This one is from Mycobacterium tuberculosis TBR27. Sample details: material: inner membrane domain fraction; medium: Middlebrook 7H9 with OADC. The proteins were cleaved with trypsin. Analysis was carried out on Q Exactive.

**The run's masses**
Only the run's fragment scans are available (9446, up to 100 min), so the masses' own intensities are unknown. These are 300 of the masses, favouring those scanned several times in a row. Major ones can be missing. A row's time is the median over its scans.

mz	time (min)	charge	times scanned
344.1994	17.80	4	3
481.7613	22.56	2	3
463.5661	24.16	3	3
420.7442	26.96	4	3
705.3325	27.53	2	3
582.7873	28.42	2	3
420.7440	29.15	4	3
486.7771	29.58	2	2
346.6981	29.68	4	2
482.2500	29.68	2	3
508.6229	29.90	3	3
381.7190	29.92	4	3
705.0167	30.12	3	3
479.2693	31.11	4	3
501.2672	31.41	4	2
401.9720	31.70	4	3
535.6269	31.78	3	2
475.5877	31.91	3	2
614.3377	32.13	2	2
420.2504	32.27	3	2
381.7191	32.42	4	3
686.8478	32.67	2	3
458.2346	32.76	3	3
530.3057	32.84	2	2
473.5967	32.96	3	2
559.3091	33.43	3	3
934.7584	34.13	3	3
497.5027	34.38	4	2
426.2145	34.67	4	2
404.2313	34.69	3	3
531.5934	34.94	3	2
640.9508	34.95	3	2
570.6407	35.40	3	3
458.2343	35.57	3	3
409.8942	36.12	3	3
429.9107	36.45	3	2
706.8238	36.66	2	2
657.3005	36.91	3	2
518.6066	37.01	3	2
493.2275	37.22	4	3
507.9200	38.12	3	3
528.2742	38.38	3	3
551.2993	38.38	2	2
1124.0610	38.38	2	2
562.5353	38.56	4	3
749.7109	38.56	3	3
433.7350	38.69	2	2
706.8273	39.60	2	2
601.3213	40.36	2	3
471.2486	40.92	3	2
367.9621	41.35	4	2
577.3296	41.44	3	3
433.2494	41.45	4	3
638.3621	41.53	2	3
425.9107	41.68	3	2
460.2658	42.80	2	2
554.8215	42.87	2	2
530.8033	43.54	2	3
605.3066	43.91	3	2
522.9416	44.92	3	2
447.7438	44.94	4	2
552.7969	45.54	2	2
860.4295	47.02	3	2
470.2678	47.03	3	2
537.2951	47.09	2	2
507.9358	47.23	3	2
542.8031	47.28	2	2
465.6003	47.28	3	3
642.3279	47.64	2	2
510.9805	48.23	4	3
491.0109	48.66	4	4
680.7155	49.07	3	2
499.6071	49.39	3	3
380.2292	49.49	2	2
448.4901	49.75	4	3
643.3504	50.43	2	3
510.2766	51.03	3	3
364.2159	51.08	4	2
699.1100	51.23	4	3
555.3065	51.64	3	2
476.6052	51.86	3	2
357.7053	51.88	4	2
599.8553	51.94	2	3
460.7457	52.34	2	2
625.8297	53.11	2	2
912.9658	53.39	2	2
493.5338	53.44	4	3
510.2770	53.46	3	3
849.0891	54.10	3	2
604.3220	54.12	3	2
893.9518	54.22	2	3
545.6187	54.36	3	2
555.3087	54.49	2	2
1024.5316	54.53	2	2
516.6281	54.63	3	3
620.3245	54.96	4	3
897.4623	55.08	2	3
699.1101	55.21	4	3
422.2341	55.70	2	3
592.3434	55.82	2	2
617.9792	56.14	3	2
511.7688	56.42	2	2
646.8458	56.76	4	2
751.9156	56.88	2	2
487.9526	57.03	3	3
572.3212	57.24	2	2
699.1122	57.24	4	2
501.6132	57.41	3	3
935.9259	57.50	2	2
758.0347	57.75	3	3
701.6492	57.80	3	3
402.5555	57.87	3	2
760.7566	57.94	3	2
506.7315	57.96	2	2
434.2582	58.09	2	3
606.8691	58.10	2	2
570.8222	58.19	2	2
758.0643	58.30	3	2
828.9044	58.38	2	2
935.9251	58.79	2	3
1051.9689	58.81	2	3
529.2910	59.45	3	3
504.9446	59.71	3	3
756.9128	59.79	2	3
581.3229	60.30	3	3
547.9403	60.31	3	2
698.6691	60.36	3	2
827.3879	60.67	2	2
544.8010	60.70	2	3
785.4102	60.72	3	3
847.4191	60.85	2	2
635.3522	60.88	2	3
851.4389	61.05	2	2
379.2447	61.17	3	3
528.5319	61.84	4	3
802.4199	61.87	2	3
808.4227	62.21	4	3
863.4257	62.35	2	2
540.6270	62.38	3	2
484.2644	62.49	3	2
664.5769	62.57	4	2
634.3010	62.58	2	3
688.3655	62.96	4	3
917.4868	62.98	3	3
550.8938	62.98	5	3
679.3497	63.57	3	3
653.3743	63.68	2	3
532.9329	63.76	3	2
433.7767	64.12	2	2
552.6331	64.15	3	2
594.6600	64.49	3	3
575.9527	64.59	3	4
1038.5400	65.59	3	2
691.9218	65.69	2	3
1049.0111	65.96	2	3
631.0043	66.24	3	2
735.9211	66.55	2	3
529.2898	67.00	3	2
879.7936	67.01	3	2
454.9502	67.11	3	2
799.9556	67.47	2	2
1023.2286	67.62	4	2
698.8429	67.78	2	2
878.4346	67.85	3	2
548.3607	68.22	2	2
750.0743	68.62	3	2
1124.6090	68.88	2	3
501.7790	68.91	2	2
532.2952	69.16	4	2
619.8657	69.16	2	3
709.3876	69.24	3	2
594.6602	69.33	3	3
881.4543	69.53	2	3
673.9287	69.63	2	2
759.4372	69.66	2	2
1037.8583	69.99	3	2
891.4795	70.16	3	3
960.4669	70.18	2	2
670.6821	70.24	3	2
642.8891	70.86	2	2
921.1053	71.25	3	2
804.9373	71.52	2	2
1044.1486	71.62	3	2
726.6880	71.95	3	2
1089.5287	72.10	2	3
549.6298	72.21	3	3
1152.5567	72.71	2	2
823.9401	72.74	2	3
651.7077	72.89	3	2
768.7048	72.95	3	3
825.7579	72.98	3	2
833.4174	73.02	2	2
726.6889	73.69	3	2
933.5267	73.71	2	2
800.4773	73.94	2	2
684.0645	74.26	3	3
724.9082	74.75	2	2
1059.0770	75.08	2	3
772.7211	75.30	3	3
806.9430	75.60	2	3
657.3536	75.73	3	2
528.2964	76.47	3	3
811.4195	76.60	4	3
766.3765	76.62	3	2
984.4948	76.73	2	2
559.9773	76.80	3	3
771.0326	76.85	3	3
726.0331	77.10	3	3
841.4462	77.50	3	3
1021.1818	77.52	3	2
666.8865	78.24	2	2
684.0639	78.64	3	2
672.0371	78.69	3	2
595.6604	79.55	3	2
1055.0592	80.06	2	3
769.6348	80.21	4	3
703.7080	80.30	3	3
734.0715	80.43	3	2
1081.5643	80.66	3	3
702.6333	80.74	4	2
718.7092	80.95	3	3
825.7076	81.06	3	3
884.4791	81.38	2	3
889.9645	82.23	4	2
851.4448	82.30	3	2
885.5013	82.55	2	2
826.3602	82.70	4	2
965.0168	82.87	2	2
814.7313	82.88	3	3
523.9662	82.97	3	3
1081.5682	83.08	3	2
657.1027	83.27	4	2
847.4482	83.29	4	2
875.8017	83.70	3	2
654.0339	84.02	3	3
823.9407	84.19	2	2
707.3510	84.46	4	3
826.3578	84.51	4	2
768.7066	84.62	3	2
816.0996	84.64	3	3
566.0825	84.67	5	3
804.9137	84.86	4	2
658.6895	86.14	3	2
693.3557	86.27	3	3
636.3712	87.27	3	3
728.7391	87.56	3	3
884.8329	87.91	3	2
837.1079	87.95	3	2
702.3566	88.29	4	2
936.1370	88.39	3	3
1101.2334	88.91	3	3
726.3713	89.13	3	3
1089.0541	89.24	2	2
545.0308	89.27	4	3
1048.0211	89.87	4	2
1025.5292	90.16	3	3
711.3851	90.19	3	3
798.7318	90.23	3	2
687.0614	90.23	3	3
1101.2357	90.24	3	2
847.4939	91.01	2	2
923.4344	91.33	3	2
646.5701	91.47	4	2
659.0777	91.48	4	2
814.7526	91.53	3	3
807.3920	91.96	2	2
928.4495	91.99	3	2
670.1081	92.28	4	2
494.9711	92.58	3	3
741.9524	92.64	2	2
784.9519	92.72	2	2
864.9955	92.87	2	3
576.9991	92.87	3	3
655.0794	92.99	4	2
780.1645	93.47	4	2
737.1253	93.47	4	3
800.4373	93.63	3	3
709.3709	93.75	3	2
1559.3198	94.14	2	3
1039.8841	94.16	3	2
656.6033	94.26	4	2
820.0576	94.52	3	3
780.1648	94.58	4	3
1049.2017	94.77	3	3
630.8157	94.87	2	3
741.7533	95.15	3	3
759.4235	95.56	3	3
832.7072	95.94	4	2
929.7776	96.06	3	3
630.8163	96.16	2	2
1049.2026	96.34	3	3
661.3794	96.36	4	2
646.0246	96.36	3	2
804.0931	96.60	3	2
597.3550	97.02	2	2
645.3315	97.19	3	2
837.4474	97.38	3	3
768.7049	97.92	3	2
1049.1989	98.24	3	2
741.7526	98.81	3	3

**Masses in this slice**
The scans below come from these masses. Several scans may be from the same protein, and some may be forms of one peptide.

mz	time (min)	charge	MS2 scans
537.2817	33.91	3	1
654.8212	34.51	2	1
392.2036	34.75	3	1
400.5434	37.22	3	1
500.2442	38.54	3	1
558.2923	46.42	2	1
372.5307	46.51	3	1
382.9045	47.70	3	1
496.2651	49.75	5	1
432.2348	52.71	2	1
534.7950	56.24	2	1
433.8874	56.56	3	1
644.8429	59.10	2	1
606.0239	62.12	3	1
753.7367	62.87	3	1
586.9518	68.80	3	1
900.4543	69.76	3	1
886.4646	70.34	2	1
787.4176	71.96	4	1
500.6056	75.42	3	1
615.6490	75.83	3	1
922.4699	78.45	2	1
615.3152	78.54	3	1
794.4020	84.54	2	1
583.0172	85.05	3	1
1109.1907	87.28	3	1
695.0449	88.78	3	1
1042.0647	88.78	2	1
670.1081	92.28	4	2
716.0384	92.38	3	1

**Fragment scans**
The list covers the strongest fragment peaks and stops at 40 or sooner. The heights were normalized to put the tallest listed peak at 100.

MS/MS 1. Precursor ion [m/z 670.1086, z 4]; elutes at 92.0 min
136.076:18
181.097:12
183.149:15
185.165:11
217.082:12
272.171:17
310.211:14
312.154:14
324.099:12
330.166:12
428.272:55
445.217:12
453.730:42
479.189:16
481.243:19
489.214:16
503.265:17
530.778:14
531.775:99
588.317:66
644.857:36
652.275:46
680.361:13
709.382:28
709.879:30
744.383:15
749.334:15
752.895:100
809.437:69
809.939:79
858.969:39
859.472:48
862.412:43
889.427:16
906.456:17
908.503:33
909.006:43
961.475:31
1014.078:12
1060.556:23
Possible identities:
1. YC[Carbamidomethyl]SQLPIVVISEILGVPEHDRPR (99%)
Fragment annotation: 272.171 -> y2; 428.272 -> y3; 680.361 -> y5; 906.456 -> y7; 453.730 -> y7++; 503.265 -> y8++; 531.775 -> y9++; 588.317 -> y10++; 644.857 -> y11++; 709.382 -> y12++; 752.895 -> y13++; 809.437 -> y14++; 858.969 -> y15++; 908.503 -> y16++; 324.099 -> b2; 652.275 -> b5; 749.334 -> b6; 862.412 -> b7; 961.475 -> b8; 1060.556 -> b9; 889.427 -> y7-NH3; 445.217 -> y7-NH3++; 744.383 -> y13-NH3++; 217.082 -> internal-SE; 310.211 -> internal-PIV; 312.154 -> internal-ISE-H2O; 330.166 -> internal-ISE; 479.189 -> internal-PEHD; 489.214 -> internal-C[Carbamidomethyl]SQL; 136.076 -> Imm-Y; 709.879 -> y12++ isotope; 809.939 -> y14++ isotope; 859.472 -> y15++ isotope; 909.006 -> y16++ isotope

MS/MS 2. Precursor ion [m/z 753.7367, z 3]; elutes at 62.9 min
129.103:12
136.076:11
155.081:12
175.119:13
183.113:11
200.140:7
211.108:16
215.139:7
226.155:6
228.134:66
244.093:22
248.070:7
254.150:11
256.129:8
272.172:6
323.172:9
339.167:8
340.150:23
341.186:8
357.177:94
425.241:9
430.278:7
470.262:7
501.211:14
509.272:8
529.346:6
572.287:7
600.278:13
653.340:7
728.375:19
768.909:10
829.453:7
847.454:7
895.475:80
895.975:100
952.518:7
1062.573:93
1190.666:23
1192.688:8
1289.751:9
Possible identities:
1. LNEIPGVSC[Carbamidomethyl]VKPAGALYAFPR (99%)
Fragment annotation: 175.119 -> y1; 272.172 -> y2; 653.340 -> y5; 1062.573 -> y10; 1190.666 -> y11; 768.909 -> y14++; 895.475 -> y17++; 228.134 -> b2; 357.177 -> b3; 470.262 -> b4; 211.108 -> b2-NH3; 339.167 -> b3-H2O; 340.150 -> b3-NH3; 200.140 -> a2; 155.081 -> internal-PG; 226.155 -> internal-KP; 244.093 -> internal-NE; 248.070 -> internal-SC[Carbamidomethyl]; 254.150 -> internal-PGV; 341.186 -> internal-PGVS; 501.211 -> internal-PGVSC[Carbamidomethyl]; 600.278 -> internal-PGVSC[Carbamidomethyl]V; 136.076 -> Imm-Y; 895.975 -> y17++ isotope

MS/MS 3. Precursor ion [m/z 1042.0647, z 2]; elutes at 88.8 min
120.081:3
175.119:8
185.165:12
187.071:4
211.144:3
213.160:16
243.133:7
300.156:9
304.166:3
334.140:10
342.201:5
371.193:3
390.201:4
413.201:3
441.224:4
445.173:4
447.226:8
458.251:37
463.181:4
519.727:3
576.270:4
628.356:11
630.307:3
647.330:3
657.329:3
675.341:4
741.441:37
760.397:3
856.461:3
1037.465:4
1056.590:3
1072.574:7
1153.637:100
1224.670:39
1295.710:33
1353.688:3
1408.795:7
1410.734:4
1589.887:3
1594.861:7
Possible identities:
1. VLEFGELAAPSLDIGIPWR (99%)
Fragment annotation: 175.119 -> y1; 458.251 -> y3; 628.356 -> y5; 741.441 -> y6; 856.461 -> y7; 1056.590 -> y9; 1153.637 -> y10; 1224.670 -> y11; 1295.710 -> y12; 1408.795 -> y13; 1594.861 -> y15; 213.160 -> b2; 342.201 -> b3; 675.341 -> b6; 441.224 -> y3-NH3; 657.329 -> b6-H2O; 185.165 -> a2; 187.071 -> internal-GE; 211.144 -> internal-IP; 243.133 -> internal-LE; 300.156 -> internal-GEL; 334.140 -> internal-EFG; 371.193 -> internal-GELA; 390.201 -> internal-LEF; 413.201 -> internal-PSLD; 447.226 -> internal-LEFG; 463.181 -> internal-EFGE; 120.081 -> Imm-F

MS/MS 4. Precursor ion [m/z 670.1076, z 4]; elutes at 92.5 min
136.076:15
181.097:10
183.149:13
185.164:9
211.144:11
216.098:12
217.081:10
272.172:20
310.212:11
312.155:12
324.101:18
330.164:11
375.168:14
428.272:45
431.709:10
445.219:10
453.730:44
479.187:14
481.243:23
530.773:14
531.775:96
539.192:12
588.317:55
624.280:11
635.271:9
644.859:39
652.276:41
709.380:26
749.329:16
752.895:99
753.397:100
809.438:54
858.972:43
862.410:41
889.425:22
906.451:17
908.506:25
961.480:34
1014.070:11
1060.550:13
The same precursor as scan 1. The peaks in common include scan 1's y9++, y10++, y11++, y12++, y13++, y14++, y15++ and y16++.
Possible identities:
1. YC[Carbamidomethyl]SQLPIVVISEILGVPEHDRPR (99%)
Fragment annotation: 272.172 -> y2; 428.272 -> y3; 906.451 -> y7; 453.730 -> y7++; 531.775 -> y9++; 588.317 -> y10++; 644.859 -> y11++; 709.380 -> y12++; 752.895 -> y13++; 809.438 -> y14++; 858.972 -> y15++; 908.506 -> y16++; 324.101 -> b2; 539.192 -> b4; 652.276 -> b5; 749.329 -> b6; 862.410 -> b7; 961.480 -> b8; 1060.550 -> b9; 889.425 -> y7-NH3; 445.219 -> y7-NH3++; 624.280 -> a5; 183.149 -> internal-LP-CO; 211.144 -> internal-LP; 216.098 -> internal-SQ; 217.081 -> internal-SE; 310.212 -> internal-PIV; 312.155 -> internal-ISE-H2O; 330.164 -> internal-ISE; 479.187 -> internal-PEHD; 136.076 -> Imm-Y; 753.397 -> y13++ isotope

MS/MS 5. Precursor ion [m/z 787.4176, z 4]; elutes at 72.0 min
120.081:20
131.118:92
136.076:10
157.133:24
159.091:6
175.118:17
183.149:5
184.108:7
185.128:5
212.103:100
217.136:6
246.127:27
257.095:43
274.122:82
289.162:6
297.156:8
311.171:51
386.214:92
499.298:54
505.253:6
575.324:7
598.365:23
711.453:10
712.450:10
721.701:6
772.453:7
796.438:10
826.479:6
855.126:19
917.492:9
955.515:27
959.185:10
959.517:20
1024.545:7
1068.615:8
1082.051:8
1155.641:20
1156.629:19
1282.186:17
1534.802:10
Possible identities:
1. LC[Carbamidomethyl]PNVPAQHAIQVALGGHQSIEDLVLPGGR (90%)
Fragment annotation: 175.118 -> y1; 289.162 -> y3; 386.214 -> y4; 499.298 -> y5; 598.365 -> y6; 711.453 -> y7; 826.479 -> y8; 955.515 -> y9; 1068.615 -> y10; 1155.641 -> y11; 1534.802 -> y15; 1282.186 -> y25++; 855.126 -> y25+++; 274.122 -> b2; 246.127 -> a2; 157.133 -> internal-AI-CO; 184.108 -> internal-PN-CO; 185.128 -> internal-AI; 212.103 -> internal-PN; 297.156 -> internal-PAQ; 311.171 -> internal-PNV; 505.253 -> internal-PAQHA; 1156.629 -> y11 isotope

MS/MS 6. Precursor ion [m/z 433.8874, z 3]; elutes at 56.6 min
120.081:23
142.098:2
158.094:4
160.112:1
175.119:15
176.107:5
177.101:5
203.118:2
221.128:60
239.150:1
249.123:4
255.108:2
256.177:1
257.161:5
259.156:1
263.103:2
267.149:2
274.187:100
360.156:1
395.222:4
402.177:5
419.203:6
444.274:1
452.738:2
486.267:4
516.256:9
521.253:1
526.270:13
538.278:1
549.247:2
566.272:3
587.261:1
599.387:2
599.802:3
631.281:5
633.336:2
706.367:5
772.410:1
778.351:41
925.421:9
Possible identities:
1. TFFDRFPDVR (99%)
Fragment annotation: 175.119 -> y1; 274.187 -> y2; 486.267 -> y4; 633.336 -> y5; 395.222 -> y6++; 452.738 -> y7++; 526.270 -> y8++; 599.802 -> y9++; 249.123 -> b2; 158.094 -> y1-NH3; 256.177 -> y2-H2O; 257.161 -> y2-NH3; 772.410 -> y6-NH3; 221.128 -> a2; 263.103 -> internal-FD; 360.156 -> internal-FPD; 419.203 -> internal-FDR; 516.256 -> internal-DRFP; 566.272 -> internal-FFDR; 120.081 -> Imm-F

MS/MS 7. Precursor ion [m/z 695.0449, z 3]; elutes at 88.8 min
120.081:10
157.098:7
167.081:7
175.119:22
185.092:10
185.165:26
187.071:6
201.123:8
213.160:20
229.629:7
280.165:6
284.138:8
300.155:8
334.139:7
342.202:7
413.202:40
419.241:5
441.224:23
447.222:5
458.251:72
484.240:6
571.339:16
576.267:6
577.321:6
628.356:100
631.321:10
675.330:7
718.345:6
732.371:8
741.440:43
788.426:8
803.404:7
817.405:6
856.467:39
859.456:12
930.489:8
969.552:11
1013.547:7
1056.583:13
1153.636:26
The same neutral mass as scan 3, at another charge and at about the same time. Recurring here: scan 3's b6, y1, y3, y5, y6, y7, y9 and y10.
Possible identities:
1. VLEFGELAAPSLDIGIPWR (99%)
Fragment annotation: 175.119 -> y1; 458.251 -> y3; 229.629 -> y3++; 571.339 -> y4; 628.356 -> y5; 741.440 -> y6; 856.467 -> y7; 969.552 -> y8; 1056.583 -> y9; 1153.636 -> y10; 577.321 -> y10++; 213.160 -> b2; 342.202 -> b3; 675.330 -> b6; 788.426 -> b7; 859.456 -> b8; 930.489 -> b9; 441.224 -> y3-NH3; 185.165 -> a2; 157.098 -> internal-PS-CO; 167.081 -> internal-PS-H2O; 185.092 -> internal-PS; 187.071 -> internal-GE; 201.123 -> internal-SL; 284.138 -> internal-PW; 300.155 -> internal-GEL; 334.139 -> internal-EFG; 413.202 -> internal-PSLD; 447.222 -> internal-LEFG; 120.081 -> Imm-F

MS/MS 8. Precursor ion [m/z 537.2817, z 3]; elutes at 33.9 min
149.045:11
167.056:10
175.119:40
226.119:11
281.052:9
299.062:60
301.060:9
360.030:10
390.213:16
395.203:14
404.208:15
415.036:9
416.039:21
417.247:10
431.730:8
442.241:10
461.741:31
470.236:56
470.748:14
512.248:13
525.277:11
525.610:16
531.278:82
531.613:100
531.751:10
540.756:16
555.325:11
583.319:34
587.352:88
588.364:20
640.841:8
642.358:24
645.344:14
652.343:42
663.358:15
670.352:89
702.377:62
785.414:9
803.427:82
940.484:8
Possible identities:
1. RSPELSHTDGLIER (99%)
Fragment annotation: 175.119 -> y1; 417.247 -> y3; 587.352 -> y5; 702.377 -> y6; 803.427 -> y7; 940.484 -> y8; 470.748 -> y8++; 470.236 -> b4; 583.319 -> b5; 670.352 -> b6; 404.208 -> b7++; 512.248 -> b9++; 540.756 -> b10++; 785.414 -> y7-H2O; 461.741 -> y8-H2O++; 652.343 -> b6-H2O; 395.203 -> b7-H2O++; 531.751 -> b10-H2O++; 442.241 -> a4; 555.325 -> a5; 642.358 -> a6; 531.278 -> prec-H2O+++; 531.613 -> prec-NH3+++; 588.364 -> y5 isotope

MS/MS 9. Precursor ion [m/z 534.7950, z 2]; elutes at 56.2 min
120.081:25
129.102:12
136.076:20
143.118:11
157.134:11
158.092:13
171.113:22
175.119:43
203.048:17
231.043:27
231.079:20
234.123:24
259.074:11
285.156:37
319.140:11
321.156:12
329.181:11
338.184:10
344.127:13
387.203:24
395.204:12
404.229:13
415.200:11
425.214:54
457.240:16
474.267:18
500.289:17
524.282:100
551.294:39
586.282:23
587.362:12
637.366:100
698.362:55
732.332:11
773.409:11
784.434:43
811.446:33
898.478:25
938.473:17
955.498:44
Possible identities:
1. LGNFLVSYR (99%)
Fragment annotation: 175.119 -> y1; 338.184 -> y2; 425.214 -> y3; 524.282 -> y4; 637.366 -> y5; 784.434 -> y6; 898.478 -> y7; 955.498 -> y8; 171.113 -> b2; 285.156 -> b3; 158.092 -> y1-NH3; 321.156 -> y2-NH3; 938.473 -> y8-NH3; 415.200 -> b4-NH3; 143.118 -> a2; 319.140 -> internal-GNF; 474.267 -> internal-NFLV; 120.081 -> Imm-F; 136.076 -> Imm-Y

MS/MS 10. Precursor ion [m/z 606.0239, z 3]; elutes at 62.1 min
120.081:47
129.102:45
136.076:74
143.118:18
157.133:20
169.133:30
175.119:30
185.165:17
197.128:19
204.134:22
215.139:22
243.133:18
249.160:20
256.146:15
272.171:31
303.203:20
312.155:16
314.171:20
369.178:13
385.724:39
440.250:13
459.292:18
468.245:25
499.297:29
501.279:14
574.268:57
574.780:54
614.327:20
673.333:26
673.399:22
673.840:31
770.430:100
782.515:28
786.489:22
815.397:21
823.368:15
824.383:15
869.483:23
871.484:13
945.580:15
Possible identities:
1. KLGLVLSAYTPVDGVVGK (90%)
Fragment annotation: 204.134 -> y2; 303.203 -> y3; 459.292 -> y5; 385.724 -> y8++; 871.484 -> y9; 782.515 -> b8; 945.580 -> b9; 129.102 -> y1-H2O; 312.155 -> internal-PVD; 369.178 -> internal-PVDG; 468.245 -> internal-PVDGV; 136.076 -> Imm-Y

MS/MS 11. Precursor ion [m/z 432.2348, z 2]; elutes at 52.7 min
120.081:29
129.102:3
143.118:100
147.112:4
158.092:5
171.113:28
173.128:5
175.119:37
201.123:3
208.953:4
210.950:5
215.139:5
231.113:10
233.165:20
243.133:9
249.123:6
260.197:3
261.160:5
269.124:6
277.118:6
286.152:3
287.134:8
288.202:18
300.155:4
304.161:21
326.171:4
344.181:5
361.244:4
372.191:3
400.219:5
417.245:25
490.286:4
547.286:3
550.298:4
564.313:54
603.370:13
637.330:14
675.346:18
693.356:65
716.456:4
Possible identities:
1. GLEFLER (99%)
Fragment annotation: 175.119 -> y1; 304.161 -> y2; 417.245 -> y3; 564.313 -> y4; 693.356 -> y5; 171.113 -> b2; 300.155 -> b3; 158.092 -> y1-NH3; 286.152 -> y2-H2O; 287.134 -> y2-NH3; 400.219 -> y3-NH3; 547.286 -> y4-NH3; 675.346 -> y5-H2O; 143.118 -> a2; 215.139 -> internal-LE-CO; 233.165 -> internal-FL-CO; 243.133 -> internal-LE; 249.123 -> internal-EF-CO; 261.160 -> internal-FL; 277.118 -> internal-EF; 120.081 -> Imm-F

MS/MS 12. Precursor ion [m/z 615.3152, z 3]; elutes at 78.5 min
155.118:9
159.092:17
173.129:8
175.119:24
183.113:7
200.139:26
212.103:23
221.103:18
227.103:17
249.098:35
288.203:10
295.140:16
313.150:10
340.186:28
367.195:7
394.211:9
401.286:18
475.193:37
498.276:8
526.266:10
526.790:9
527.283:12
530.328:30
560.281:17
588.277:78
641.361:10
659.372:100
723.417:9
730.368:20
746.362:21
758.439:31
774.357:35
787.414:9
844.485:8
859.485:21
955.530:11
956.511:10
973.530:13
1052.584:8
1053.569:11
Possible identities:
1. [Gln->pyro-Glu]-QHPELWPNTVEEILR (99%)
Fragment annotation: 175.119 -> y1; 288.203 -> y2; 401.286 -> y3; 530.328 -> y4; 659.372 -> y5; 758.439 -> y6; 859.485 -> y7; 973.530 -> y8; 249.098 -> b2; 475.193 -> b4; 588.277 -> b5; 774.357 -> b6; 641.361 -> y5-H2O; 956.511 -> y8-NH3; 526.790 -> y9-H2O++; 527.283 -> y9-NH3++; 221.103 -> a2; 560.281 -> a5; 746.362 -> a6; 212.103 -> internal-PN; 227.103 -> internal-PE; 295.140 -> internal-PNT-H2O; 313.150 -> internal-PNT; 340.186 -> internal-PEL; 526.266 -> internal-PELW; 159.092 -> Imm-W

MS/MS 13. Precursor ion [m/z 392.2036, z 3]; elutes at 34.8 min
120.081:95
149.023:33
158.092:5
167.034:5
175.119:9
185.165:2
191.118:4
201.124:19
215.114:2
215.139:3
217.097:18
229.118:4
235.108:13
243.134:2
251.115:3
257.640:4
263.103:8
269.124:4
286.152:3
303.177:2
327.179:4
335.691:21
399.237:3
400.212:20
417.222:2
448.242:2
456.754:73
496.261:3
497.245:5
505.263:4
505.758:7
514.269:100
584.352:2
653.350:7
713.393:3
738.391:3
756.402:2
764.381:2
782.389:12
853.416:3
Possible identities:
1. FDIERPNAGR (99%)
Fragment annotation: 175.119 -> y1; 303.177 -> y3; 417.222 -> y4; 514.269 -> y5; 257.640 -> y5++; 335.691 -> y6++; 400.212 -> y7++; 456.754 -> y8++; 263.103 -> b2; 158.092 -> y1-NH3; 215.114 -> y2-NH3; 286.152 -> y3-NH3; 497.245 -> y5-NH3; 653.350 -> y6-NH3; 327.179 -> y6-NH3++; 782.389 -> y7-NH3; 448.242 -> y8-NH3++; 505.263 -> y9-H2O++; 505.758 -> y9-NH3++; 235.108 -> a2; 201.124 -> internal-DI-CO; 215.139 -> internal-IE-CO; 229.118 -> internal-DI; 243.134 -> internal-IE; 399.237 -> internal-IER; 120.081 -> Imm-F

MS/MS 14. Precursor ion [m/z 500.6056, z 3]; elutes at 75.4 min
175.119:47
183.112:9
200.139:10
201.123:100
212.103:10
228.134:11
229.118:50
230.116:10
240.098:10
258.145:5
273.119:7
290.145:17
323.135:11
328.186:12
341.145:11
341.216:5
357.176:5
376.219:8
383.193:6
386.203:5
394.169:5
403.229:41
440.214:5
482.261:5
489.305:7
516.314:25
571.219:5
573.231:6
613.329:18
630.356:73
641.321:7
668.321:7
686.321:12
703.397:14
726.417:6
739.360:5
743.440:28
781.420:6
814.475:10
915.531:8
Possible identities:
1. DLVEQTAINLLDR (99%)
Fragment annotation: 175.119 -> y1; 290.145 -> y2; 403.229 -> y3; 516.314 -> y4; 630.356 -> y5; 743.440 -> y6; 814.475 -> y7; 915.531 -> y8; 229.118 -> b2; 328.186 -> b3; 273.119 -> y2-NH3; 386.203 -> y3-NH3; 613.329 -> y5-NH3; 726.417 -> y6-NH3; 668.321 -> b6-H2O; 739.360 -> b7-H2O; 201.123 -> a2; 200.139 -> internal-IN-CO; 212.103 -> internal-QT-H2O; 228.134 -> internal-IN; 230.116 -> internal-QT; 341.216 -> internal-INL; 357.176 -> internal-VEQ

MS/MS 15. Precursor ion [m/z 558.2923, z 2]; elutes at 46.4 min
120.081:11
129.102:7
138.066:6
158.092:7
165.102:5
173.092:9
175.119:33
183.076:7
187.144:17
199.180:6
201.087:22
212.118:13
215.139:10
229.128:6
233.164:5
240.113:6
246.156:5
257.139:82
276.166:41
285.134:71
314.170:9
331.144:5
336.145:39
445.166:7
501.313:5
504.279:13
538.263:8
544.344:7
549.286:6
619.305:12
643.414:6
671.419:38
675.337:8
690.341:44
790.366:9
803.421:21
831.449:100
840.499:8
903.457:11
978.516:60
Possible identities:
1. HFC[Carbamidomethyl]LGAALAR (99%)
Fragment annotation: 175.119 -> y1; 246.156 -> y2; 501.313 -> y5; 671.419 -> y7; 831.449 -> y8; 978.516 -> y9; 285.134 -> b2; 445.166 -> b3; 158.092 -> y1-NH3; 229.128 -> y2-NH3; 257.139 -> a2; 549.286 -> prec-H2O++; 331.144 -> internal-C[Carbamidomethyl]LG; 120.081 -> Imm-F

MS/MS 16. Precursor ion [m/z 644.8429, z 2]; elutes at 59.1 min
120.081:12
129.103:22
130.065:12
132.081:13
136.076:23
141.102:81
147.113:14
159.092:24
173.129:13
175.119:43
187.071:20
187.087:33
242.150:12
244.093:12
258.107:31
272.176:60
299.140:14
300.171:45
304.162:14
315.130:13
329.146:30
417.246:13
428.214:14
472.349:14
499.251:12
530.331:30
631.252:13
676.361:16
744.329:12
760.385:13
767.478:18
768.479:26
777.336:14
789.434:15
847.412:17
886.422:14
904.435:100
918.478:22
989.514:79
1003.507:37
Possible identities:
1. LWAEDSDLLVK (99%)
Fragment annotation: 147.113 -> y1; 472.349 -> y4; 789.434 -> y7; 918.478 -> y8; 989.514 -> y9; 300.171 -> b2; 129.103 -> y1-H2O; 272.176 -> a2; 159.092 -> Imm-W

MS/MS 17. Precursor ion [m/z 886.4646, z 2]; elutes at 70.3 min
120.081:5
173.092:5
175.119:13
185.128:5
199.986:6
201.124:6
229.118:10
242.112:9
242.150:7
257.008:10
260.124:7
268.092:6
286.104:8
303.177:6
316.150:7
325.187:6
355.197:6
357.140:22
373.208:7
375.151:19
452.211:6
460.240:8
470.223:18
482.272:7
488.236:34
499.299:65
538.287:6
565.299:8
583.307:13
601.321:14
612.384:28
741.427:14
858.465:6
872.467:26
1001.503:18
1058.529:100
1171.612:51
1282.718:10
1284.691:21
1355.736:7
Possible identities:
1. IDSTALLGEMELPVQR (99%)
Fragment annotation: 175.119 -> y1; 303.177 -> y2; 499.299 -> y4; 612.384 -> y5; 741.427 -> y6; 872.467 -> y7; 1001.503 -> y8; 1058.529 -> y9; 1171.612 -> y10; 1284.691 -> y11; 1355.736 -> y12; 229.118 -> b2; 316.150 -> b3; 488.236 -> b5; 601.321 -> b6; 482.272 -> y4-NH3; 470.223 -> b5-H2O; 583.307 -> b6-H2O; 201.124 -> a2; 460.240 -> a5; 173.092 -> internal-TA; 185.128 -> internal-AL; 242.112 -> internal-STA-H2O; 260.124 -> internal-STA; 325.187 -> internal-PVQ; 373.208 -> internal-STAL; 375.151 -> internal-DSTA

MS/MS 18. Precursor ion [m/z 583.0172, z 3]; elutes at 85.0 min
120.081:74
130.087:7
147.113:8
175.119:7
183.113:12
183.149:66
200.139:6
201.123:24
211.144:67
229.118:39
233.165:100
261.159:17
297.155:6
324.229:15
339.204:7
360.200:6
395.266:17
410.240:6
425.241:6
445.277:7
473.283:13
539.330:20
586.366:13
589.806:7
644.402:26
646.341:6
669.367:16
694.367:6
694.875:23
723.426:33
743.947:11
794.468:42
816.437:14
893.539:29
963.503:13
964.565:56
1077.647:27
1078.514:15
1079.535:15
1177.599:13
Possible identities:
1. FIAGAPILAVAHILGQR (99%)
Fragment annotation: 175.119 -> y1; 360.200 -> y3; 473.283 -> y4; 586.366 -> y5; 723.426 -> y6; 794.468 -> y7; 893.539 -> y8; 964.565 -> y9; 1077.647 -> y10; 539.330 -> y10++; 644.402 -> y12++; 743.947 -> y15++; 261.159 -> b2; 233.165 -> a2; 183.149 -> internal-PI-CO; 211.144 -> internal-PI; 297.155 -> internal-AGAP; 324.229 -> internal-PIL; 339.204 -> internal-GAPI; 395.266 -> internal-APIL; 120.081 -> Imm-F
Likely also present: LDMPLVDFFSHGGALK/3 at m/z 582.97, with 147.113 -> y1; 229.118 -> b2; 445.277 -> y5; 669.367 -> b6; 816.437 -> y8; 963.503 -> y9; 1078.514 -> b9; 1177.599 -> y11

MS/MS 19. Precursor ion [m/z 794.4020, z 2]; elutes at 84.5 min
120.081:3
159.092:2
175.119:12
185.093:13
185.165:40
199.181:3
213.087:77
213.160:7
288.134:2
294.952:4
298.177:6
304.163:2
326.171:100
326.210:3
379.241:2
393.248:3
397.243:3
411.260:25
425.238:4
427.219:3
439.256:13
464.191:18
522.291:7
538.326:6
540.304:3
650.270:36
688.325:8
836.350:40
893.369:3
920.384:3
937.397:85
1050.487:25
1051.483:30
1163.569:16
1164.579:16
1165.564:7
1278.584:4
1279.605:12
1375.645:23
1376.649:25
Possible identities:
1. VIPDLITWWC[Carbamidomethyl]ER (99%)
Fragment annotation: 175.119 -> y1; 304.163 -> y2; 464.191 -> y3; 650.270 -> y4; 836.350 -> y5; 937.397 -> y6; 1050.487 -> y7; 1163.569 -> y8; 1278.584 -> y9; 1375.645 -> y10; 688.325 -> y10++; 213.160 -> b2; 425.238 -> b4; 538.326 -> b5; 185.165 -> a2; 397.243 -> a4; 185.093 -> internal-PD-CO; 213.087 -> internal-PD; 288.134 -> internal-TW; 326.171 -> internal-IPD; 439.256 -> internal-IPDL; 540.304 -> internal-PDLIT; 159.092 -> Imm-W; 1051.483 -> y7 isotope; 1164.579 -> y8 isotope; 1165.564 -> y8 2nd isotope; 1376.649 -> y10 isotope

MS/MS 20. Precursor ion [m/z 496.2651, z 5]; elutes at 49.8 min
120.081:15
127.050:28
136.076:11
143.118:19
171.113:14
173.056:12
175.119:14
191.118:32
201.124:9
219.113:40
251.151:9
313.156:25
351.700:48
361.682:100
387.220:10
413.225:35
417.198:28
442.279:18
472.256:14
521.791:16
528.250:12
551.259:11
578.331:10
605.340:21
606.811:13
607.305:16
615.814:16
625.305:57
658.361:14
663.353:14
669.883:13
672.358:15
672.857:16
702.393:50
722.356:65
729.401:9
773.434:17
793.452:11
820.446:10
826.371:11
Possible identities:
1. GDQLHPLREPSLLAVEPPDHTR (90%)
Fragment annotation: 175.119 -> y1; 413.225 -> y3; 528.250 -> y4; 625.305 -> y5; 313.156 -> y5++; 722.356 -> y6; 361.682 -> y6++; 173.056 -> b2; 551.259 -> b5; 615.814 -> b11++; 672.358 -> b12++; 417.198 -> y7-H2O++; 606.811 -> b11-H2O++; 663.353 -> b12-H2O++; 143.118 -> internal-AV-CO; 171.113 -> internal-AV; 201.124 -> internal-SL; 251.151 -> internal-LH; 607.305 -> b11-H2O++ isotope; 672.857 -> b12++ isotope

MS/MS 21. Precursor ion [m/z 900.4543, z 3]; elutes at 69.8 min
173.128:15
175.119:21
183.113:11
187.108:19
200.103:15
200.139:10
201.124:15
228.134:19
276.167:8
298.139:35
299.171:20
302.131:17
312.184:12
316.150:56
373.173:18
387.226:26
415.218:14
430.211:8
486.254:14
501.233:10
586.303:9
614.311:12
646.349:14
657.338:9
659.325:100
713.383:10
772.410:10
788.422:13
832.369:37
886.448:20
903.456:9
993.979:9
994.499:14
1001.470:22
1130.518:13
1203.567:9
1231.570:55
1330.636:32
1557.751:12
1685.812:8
Possible identities:
1. LSDVAQVAMVQNLVTEDNLPSYHR (99%)
Fragment annotation: 175.119 -> y1; 659.325 -> y5; 772.410 -> y6; 886.448 -> y7; 1001.470 -> y8; 1130.518 -> y9; 1231.570 -> y10; 1330.636 -> y11; 1557.751 -> y13; 1685.812 -> y14; 993.979 -> y17++; 201.124 -> b2; 316.150 -> b3; 415.218 -> b4; 486.254 -> b5; 614.311 -> b6; 713.383 -> b7; 183.113 -> b2-H2O; 298.139 -> b3-H2O; 173.128 -> a2; 387.226 -> a4; 200.103 -> internal-AQ; 200.139 -> internal-QV-CO; 228.134 -> internal-QV; 299.171 -> internal-VAQ; 302.131 -> internal-SDV; 373.173 -> internal-SDVA; 430.211 -> internal-QVAM

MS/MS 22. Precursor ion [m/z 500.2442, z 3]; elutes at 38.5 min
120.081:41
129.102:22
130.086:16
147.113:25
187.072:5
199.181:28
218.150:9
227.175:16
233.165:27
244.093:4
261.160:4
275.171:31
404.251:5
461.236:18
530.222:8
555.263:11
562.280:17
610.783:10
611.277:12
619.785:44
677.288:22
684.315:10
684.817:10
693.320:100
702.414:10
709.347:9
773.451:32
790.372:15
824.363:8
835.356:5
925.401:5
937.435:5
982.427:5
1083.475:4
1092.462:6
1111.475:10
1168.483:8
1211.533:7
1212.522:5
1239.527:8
Possible identities:
1. IFEREDFTGEGAK (99%)
Fragment annotation: 147.113 -> y1; 218.150 -> y2; 275.171 -> y3; 461.236 -> y5; 562.280 -> y6; 709.347 -> y7; 555.263 -> y10++; 619.785 -> y11++; 693.320 -> y12++; 261.160 -> b2; 790.372 -> b6; 937.435 -> b7; 129.102 -> y1-H2O; 130.086 -> y1-NH3; 610.783 -> y11-H2O++; 611.277 -> y11-NH3++; 684.315 -> y12-H2O++; 233.165 -> a2; 187.072 -> internal-GE; 244.093 -> internal-GEG; 530.222 -> internal-ERED; 120.081 -> Imm-F; 684.817 -> y12-H2O++ isotope

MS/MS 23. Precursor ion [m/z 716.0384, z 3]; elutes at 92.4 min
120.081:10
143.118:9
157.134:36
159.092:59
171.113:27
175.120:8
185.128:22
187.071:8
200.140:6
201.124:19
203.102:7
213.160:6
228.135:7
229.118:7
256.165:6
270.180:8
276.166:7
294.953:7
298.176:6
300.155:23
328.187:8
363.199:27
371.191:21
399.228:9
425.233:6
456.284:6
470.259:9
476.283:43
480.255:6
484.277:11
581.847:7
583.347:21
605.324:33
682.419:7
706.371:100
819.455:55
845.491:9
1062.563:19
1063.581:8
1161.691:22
Possible identities:
1. ALADLVVTDGEGWLTELSTR (99%)
Fragment annotation: 175.120 -> y1; 276.166 -> y2; 363.199 -> y3; 476.283 -> y4; 605.324 -> y5; 706.371 -> y6; 819.455 -> y7; 1062.563 -> y9; 185.128 -> b2; 256.165 -> b3; 371.191 -> b4; 484.277 -> b5; 583.347 -> b6; 682.419 -> b7; 157.134 -> a2; 456.284 -> a5; 187.071 -> internal-AD; 201.124 -> internal-VT; 213.160 -> internal-LV; 229.118 -> internal-DL; 300.155 -> internal-LAD; 328.187 -> internal-DLV; 399.228 -> internal-ADLV; 159.092 -> Imm-W; 1063.581 -> y9 isotope

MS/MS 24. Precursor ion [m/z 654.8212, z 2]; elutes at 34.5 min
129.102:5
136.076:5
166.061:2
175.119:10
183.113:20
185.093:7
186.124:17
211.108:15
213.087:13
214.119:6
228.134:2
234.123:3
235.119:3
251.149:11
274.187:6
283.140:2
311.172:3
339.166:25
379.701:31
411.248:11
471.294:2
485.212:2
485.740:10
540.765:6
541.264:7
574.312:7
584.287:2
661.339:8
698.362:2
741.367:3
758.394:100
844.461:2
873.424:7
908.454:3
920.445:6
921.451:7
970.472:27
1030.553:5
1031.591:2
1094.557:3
Possible identities:
1. [Gln->pyro-Glu]-QVQPDPSYHVR (99%)
Fragment annotation: 175.119 -> y1; 274.187 -> y2; 411.248 -> y3; 574.312 -> y4; 661.339 -> y5; 758.394 -> y6; 379.701 -> y6++; 873.424 -> y7; 970.472 -> y8; 485.740 -> y8++; 211.108 -> b2; 339.166 -> b3; 741.367 -> y6-NH3; 540.765 -> y9-H2O++; 541.264 -> y9-NH3++; 183.113 -> a2; 311.172 -> a3; 185.093 -> internal-PS; 213.087 -> internal-PD; 228.134 -> internal-VQ; 485.212 -> internal-PSYH; 584.287 -> internal-PSYHV; 136.076 -> Imm-Y

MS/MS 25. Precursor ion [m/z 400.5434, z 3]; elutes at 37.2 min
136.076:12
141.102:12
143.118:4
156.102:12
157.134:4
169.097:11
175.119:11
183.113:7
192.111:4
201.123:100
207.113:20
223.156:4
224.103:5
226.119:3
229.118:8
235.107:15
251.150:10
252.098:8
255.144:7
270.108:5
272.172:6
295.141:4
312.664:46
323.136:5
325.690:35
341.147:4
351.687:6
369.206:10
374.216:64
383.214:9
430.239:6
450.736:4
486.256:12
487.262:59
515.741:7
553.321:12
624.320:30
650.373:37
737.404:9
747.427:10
Possible identities:
1. DIAYLHGGTPR (99%)
Fragment annotation: 175.119 -> y1; 272.172 -> y2; 430.239 -> y4; 487.262 -> y5; 624.320 -> y6; 312.664 -> y6++; 737.404 -> y7; 369.206 -> y7++; 450.736 -> y8++; 486.256 -> y9++; 229.118 -> b2; 255.144 -> y2-NH3; 207.113 -> y4-NH3++; 201.123 -> a2; 223.156 -> internal-LH-CO; 235.107 -> internal-AY; 251.150 -> internal-LH; 136.076 -> Imm-Y

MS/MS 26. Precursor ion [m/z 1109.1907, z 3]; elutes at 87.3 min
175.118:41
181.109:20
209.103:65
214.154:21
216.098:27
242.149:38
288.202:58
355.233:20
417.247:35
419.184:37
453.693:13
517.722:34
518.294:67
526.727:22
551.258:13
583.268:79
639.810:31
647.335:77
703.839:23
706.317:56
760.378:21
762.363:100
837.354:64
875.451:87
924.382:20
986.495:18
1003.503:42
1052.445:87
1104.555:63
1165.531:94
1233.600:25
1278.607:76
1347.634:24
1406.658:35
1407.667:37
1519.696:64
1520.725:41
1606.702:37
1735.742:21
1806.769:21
Possible identities:
1. HAPGDDLMSQLIQIAESGDNETQLDETELR (99%)
Fragment annotation: 175.118 -> y1; 288.202 -> y2; 417.247 -> y3; 518.294 -> y4; 647.335 -> y5; 762.363 -> y6; 875.451 -> y7; 1003.503 -> y8; 1104.555 -> y9; 1233.600 -> y10; 1347.634 -> y11; 1519.696 -> y13; 1606.702 -> y14; 1735.742 -> y15; 1806.769 -> y16; 209.103 -> b2; 706.317 -> b7; 837.354 -> b8; 419.184 -> b8++; 924.382 -> b9; 1052.445 -> b10; 526.727 -> b10++; 1165.531 -> b11; 583.268 -> b11++; 1278.607 -> b12; 639.810 -> b12++; 1406.658 -> b13; 703.839 -> b13++; 760.378 -> b14++; 986.495 -> y8-NH3; 453.693 -> b9-H2O++; 517.722 -> b10-H2O++; 181.109 -> a2; 214.154 -> internal-QL-CO; 216.098 -> internal-SQ; 242.149 -> internal-QL; 355.233 -> internal-QLI; 1407.667 -> b13 isotope

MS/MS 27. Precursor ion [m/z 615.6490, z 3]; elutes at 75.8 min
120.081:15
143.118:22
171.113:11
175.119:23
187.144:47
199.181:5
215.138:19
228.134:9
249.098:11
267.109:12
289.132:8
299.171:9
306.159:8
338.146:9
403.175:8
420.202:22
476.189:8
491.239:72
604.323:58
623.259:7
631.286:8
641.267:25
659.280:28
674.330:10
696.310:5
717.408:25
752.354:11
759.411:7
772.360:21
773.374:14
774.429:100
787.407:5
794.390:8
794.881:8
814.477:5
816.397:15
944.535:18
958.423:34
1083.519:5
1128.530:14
Possible identities:
1. EHASSFIEGIGLLANMR (99%)
Fragment annotation: 175.119 -> y1; 306.159 -> y2; 420.202 -> y3; 491.239 -> y4; 604.323 -> y5; 717.408 -> y6; 774.429 -> y7; 944.535 -> y9; 267.109 -> b2; 338.146 -> b3; 659.280 -> b6; 772.360 -> b7; 958.423 -> b9; 1128.530 -> b11; 289.132 -> y2-NH3; 403.175 -> y3-NH3; 249.098 -> b2-H2O; 641.267 -> b6-H2O; 631.286 -> a6; 143.118 -> internal-GI-CO; 171.113 -> internal-GI; 228.134 -> internal-GIG; 299.171 -> internal-LAN; 120.081 -> Imm-F; 773.374 -> b7 isotope

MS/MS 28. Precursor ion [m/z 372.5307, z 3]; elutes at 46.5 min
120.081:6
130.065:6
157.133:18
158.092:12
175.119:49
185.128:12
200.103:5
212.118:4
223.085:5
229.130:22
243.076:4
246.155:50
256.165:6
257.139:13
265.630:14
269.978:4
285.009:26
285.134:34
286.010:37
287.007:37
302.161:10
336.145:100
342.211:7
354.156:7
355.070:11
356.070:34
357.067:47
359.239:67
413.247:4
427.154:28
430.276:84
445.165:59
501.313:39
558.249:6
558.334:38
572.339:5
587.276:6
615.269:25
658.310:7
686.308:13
The same neutral mass as scan 15, in a different charge state and at about the same time. The peaks in common include that scan's b2, b3, y1, y2 and y5.
Possible identities:
1. HFC[Carbamidomethyl]LGAALAR (99%)
Fragment annotation: 175.119 -> y1; 246.155 -> y2; 359.239 -> y3; 430.276 -> y4; 501.313 -> y5; 558.334 -> y6; 285.134 -> b2; 445.165 -> b3; 223.085 -> b3++; 558.249 -> b4; 615.269 -> b5; 686.308 -> b6; 158.092 -> y1-NH3; 229.130 -> y2-NH3; 342.211 -> y3-NH3; 413.247 -> y4-NH3; 427.154 -> b3-H2O; 257.139 -> a2; 587.276 -> a5; 658.310 -> a6; 157.133 -> internal-AL-CO; 185.128 -> internal-AL; 200.103 -> internal-GAA; 256.165 -> internal-AAL; 120.081 -> Imm-F

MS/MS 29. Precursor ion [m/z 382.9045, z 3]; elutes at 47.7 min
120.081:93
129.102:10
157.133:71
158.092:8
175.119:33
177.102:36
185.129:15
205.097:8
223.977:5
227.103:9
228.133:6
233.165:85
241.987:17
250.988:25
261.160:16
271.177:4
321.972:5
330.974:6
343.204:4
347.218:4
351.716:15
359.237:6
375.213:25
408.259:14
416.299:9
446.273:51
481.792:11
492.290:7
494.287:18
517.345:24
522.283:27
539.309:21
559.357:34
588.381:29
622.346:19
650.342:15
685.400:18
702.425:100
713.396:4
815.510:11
Possible identities:
1. ALFINATLKR (99%)
Fragment annotation: 175.119 -> y1; 416.299 -> y3; 517.345 -> y4; 588.381 -> y5; 702.425 -> y6; 351.716 -> y6++; 815.510 -> y7; 408.259 -> y7++; 481.792 -> y8++; 185.129 -> b2; 158.092 -> y1-NH3; 685.400 -> y6-NH3; 343.204 -> y6-NH3++; 713.396 -> b7-H2O; 157.133 -> a2; 228.133 -> internal-IN; 233.165 -> internal-LF-CO; 261.160 -> internal-LF; 120.081 -> Imm-F

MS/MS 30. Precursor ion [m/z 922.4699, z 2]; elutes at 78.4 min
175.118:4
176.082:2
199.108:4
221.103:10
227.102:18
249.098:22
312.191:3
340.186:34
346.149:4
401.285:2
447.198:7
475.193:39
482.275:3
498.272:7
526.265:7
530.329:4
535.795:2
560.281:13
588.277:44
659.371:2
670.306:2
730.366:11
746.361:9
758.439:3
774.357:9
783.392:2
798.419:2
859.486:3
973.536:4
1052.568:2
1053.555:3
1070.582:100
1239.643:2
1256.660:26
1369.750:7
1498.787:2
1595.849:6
The same neutral mass as scan 12, in a different charge state and at about the same time. Recurring here: that scan's b6, y1, y3, y4, y5, y6, y7 and y8.
Possible identities:
1. [Gln->pyro-Glu]-QHPELWPNTVEEILR (99%)
Fragment annotation: 175.118 -> y1; 401.285 -> y3; 530.329 -> y4; 659.371 -> y5; 758.439 -> y6; 859.486 -> y7; 973.536 -> y8; 1070.582 -> y9; 535.795 -> y9++; 1256.660 -> y10; 1369.750 -> y11; 1498.787 -> y12; 1595.849 -> y13; 798.419 -> y13++; 249.098 -> b2; 346.149 -> b3; 475.193 -> b4; 588.277 -> b5; 774.357 -> b6; 1052.568 -> y9-H2O; 1053.555 -> y9-NH3; 1239.643 -> y10-NH3; 221.103 -> a2; 447.198 -> a4; 560.281 -> a5; 746.361 -> a6; 199.108 -> internal-PE-CO; 227.102 -> internal-PE; 340.186 -> internal-PEL; 526.265 -> internal-PELW; 670.306 -> internal-PNTVEE

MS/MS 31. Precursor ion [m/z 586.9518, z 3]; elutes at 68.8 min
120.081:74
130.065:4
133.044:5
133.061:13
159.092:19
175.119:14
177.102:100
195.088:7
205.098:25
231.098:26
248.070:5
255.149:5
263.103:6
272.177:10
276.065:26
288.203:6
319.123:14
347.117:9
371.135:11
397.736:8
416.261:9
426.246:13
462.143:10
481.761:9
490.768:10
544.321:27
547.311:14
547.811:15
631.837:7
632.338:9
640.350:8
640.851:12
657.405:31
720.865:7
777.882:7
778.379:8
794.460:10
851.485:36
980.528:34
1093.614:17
Possible identities:
1. GFDC[Carbamidomethyl]WLEGHLQQLR (99%)
Fragment annotation: 175.119 -> y1; 288.203 -> y2; 416.261 -> y3; 544.321 -> y4; 657.405 -> y5; 794.460 -> y6; 397.736 -> y6++; 851.485 -> y7; 426.246 -> y7++; 980.528 -> y8; 490.768 -> y8++; 1093.614 -> y9; 547.311 -> y9++; 640.350 -> y10++; 777.882 -> y12++; 205.098 -> b2; 481.761 -> y8-H2O++; 631.837 -> y10-NH3++; 462.143 -> b4-H2O; 177.102 -> a2; 195.088 -> internal-GH; 248.070 -> internal-DC[Carbamidomethyl]-CO; 263.103 -> internal-FD; 276.065 -> internal-DC[Carbamidomethyl]; 319.123 -> internal-C[Carbamidomethyl]W-CO; 347.117 -> internal-C[Carbamidomethyl]W; 120.081 -> Imm-F; 133.044 -> Imm-C(cam); 159.092 -> Imm-W; 547.811 -> y9++ isotope; 632.338 -> y10-NH3++ isotope; 640.851 -> y10++ isotope; 778.379 -> y12++ isotope

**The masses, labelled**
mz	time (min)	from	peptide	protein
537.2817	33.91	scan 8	RSPELSHTDGLIER	Divalent cation-transport integral membrane protein (A0A654TNP6)
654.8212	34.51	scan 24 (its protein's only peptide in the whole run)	[Gln->pyro-Glu]-QVQPDPSYHVR	Rv2285 (rests on one peptide)
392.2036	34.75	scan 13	FDIERPNAGR	cyp140
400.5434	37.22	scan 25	DIAYLHGGTPR	helZ
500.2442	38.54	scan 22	IFEREDFTGEGAK	desA1
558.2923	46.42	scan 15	HFC[Carbamidomethyl]LGAALAR	cyp140
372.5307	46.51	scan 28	HFC[Carbamidomethyl]LGAALAR	cyp140
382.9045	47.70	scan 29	ALFINATLKR	Divalent cation-transport integral membrane protein (A0A654TNP6)
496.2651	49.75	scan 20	GDQLHPLREPSLLAVEPPDHTR	cyp140
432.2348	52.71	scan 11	GLEFLER	helZ
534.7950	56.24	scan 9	LGNFLVSYR	aspC
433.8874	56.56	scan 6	TFFDRFPDVR	cyp140
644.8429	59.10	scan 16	LWAEDSDLLVK	helZ
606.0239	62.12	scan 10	KLGLVLSAYTPVDGVVGK	helZ
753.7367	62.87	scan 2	LNEIPGVSC[Carbamidomethyl]VKPAGALYAFPR	aspC
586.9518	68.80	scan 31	GFDC[Carbamidomethyl]WLEGHLQQLR	cyp140
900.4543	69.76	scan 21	LSDVAQVAMVQNLVTEDNLPSYHR	desA1
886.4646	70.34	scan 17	IDSTALLGEMELPVQR	polA
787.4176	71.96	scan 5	LC[Carbamidomethyl]PNVPAQHAIQVALGGHQSIEDLVLPGGR	aspC
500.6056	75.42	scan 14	DLVEQTAINLLDR	cyp140
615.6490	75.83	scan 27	EHASSFIEGIGLLANMR	aspC
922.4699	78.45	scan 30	[Gln->pyro-Glu]-QHPELWPNTVEEILR	cyp140
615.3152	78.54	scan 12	[Gln->pyro-Glu]-QHPELWPNTVEEILR	cyp140
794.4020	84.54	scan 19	VIPDLITWWC[Carbamidomethyl]ER	mutT1
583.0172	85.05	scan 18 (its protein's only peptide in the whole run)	FIAGAPILAVAHILGQR	ephH (rests on one peptide)
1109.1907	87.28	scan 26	HAPGDDLMSQLIQIAESGDNETQLDETELR	cyp140
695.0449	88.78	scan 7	VLEFGELAAPSLDIGIPWR	cyp140
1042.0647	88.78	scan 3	VLEFGELAAPSLDIGIPWR	cyp140
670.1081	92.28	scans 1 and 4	YC[Carbamidomethyl]SQLPIVVISEILGVPEHDRPR	cyp140
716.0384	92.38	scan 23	ALADLVVTDGEGWLTELSTR	helZ

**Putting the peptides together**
- Scans 1, 3, 4, 6, 7, 12, 13, 14, 15, 20, 26, 28, 30 and 31: 10 peptides of Putative cytochrome P450 140 (cyp140, P9WPL9). These scans cover residues 100-121, 140-152, 166-207, 218-261, 298-312, 361-370, 379-388 and 397-406 of its 438 residues.
- Scans 2, 5, 9 and 27: 4 peptides of Alanine aminotransferase (aspC, P9WQ91). These scans cover residues 284-330, 342-362 and 420-428 of its 429 residues.
- Scans 8 and 29: 2 peptides of Divalent cation-transport integral membrane protein (ERS007688_01905, A0A654TNP6). These scans cover residues 20-42 of its 245 residues.
- Scans 10, 11, 16, 23 and 25: 5 peptides of Helicase (helZ, A0AAD2IUA5). These scans cover residues 16-26, 392-409, 465-471, 879-889 and 979-998 of its 1013 residues.
- Scans 21 and 22: 2 peptides of Putative acyl-[acyl-carrier-protein] desaturase DesA1 (desA1, P9WNZ7). These scans cover residues 61-84 and 272-284 of its 338 residues.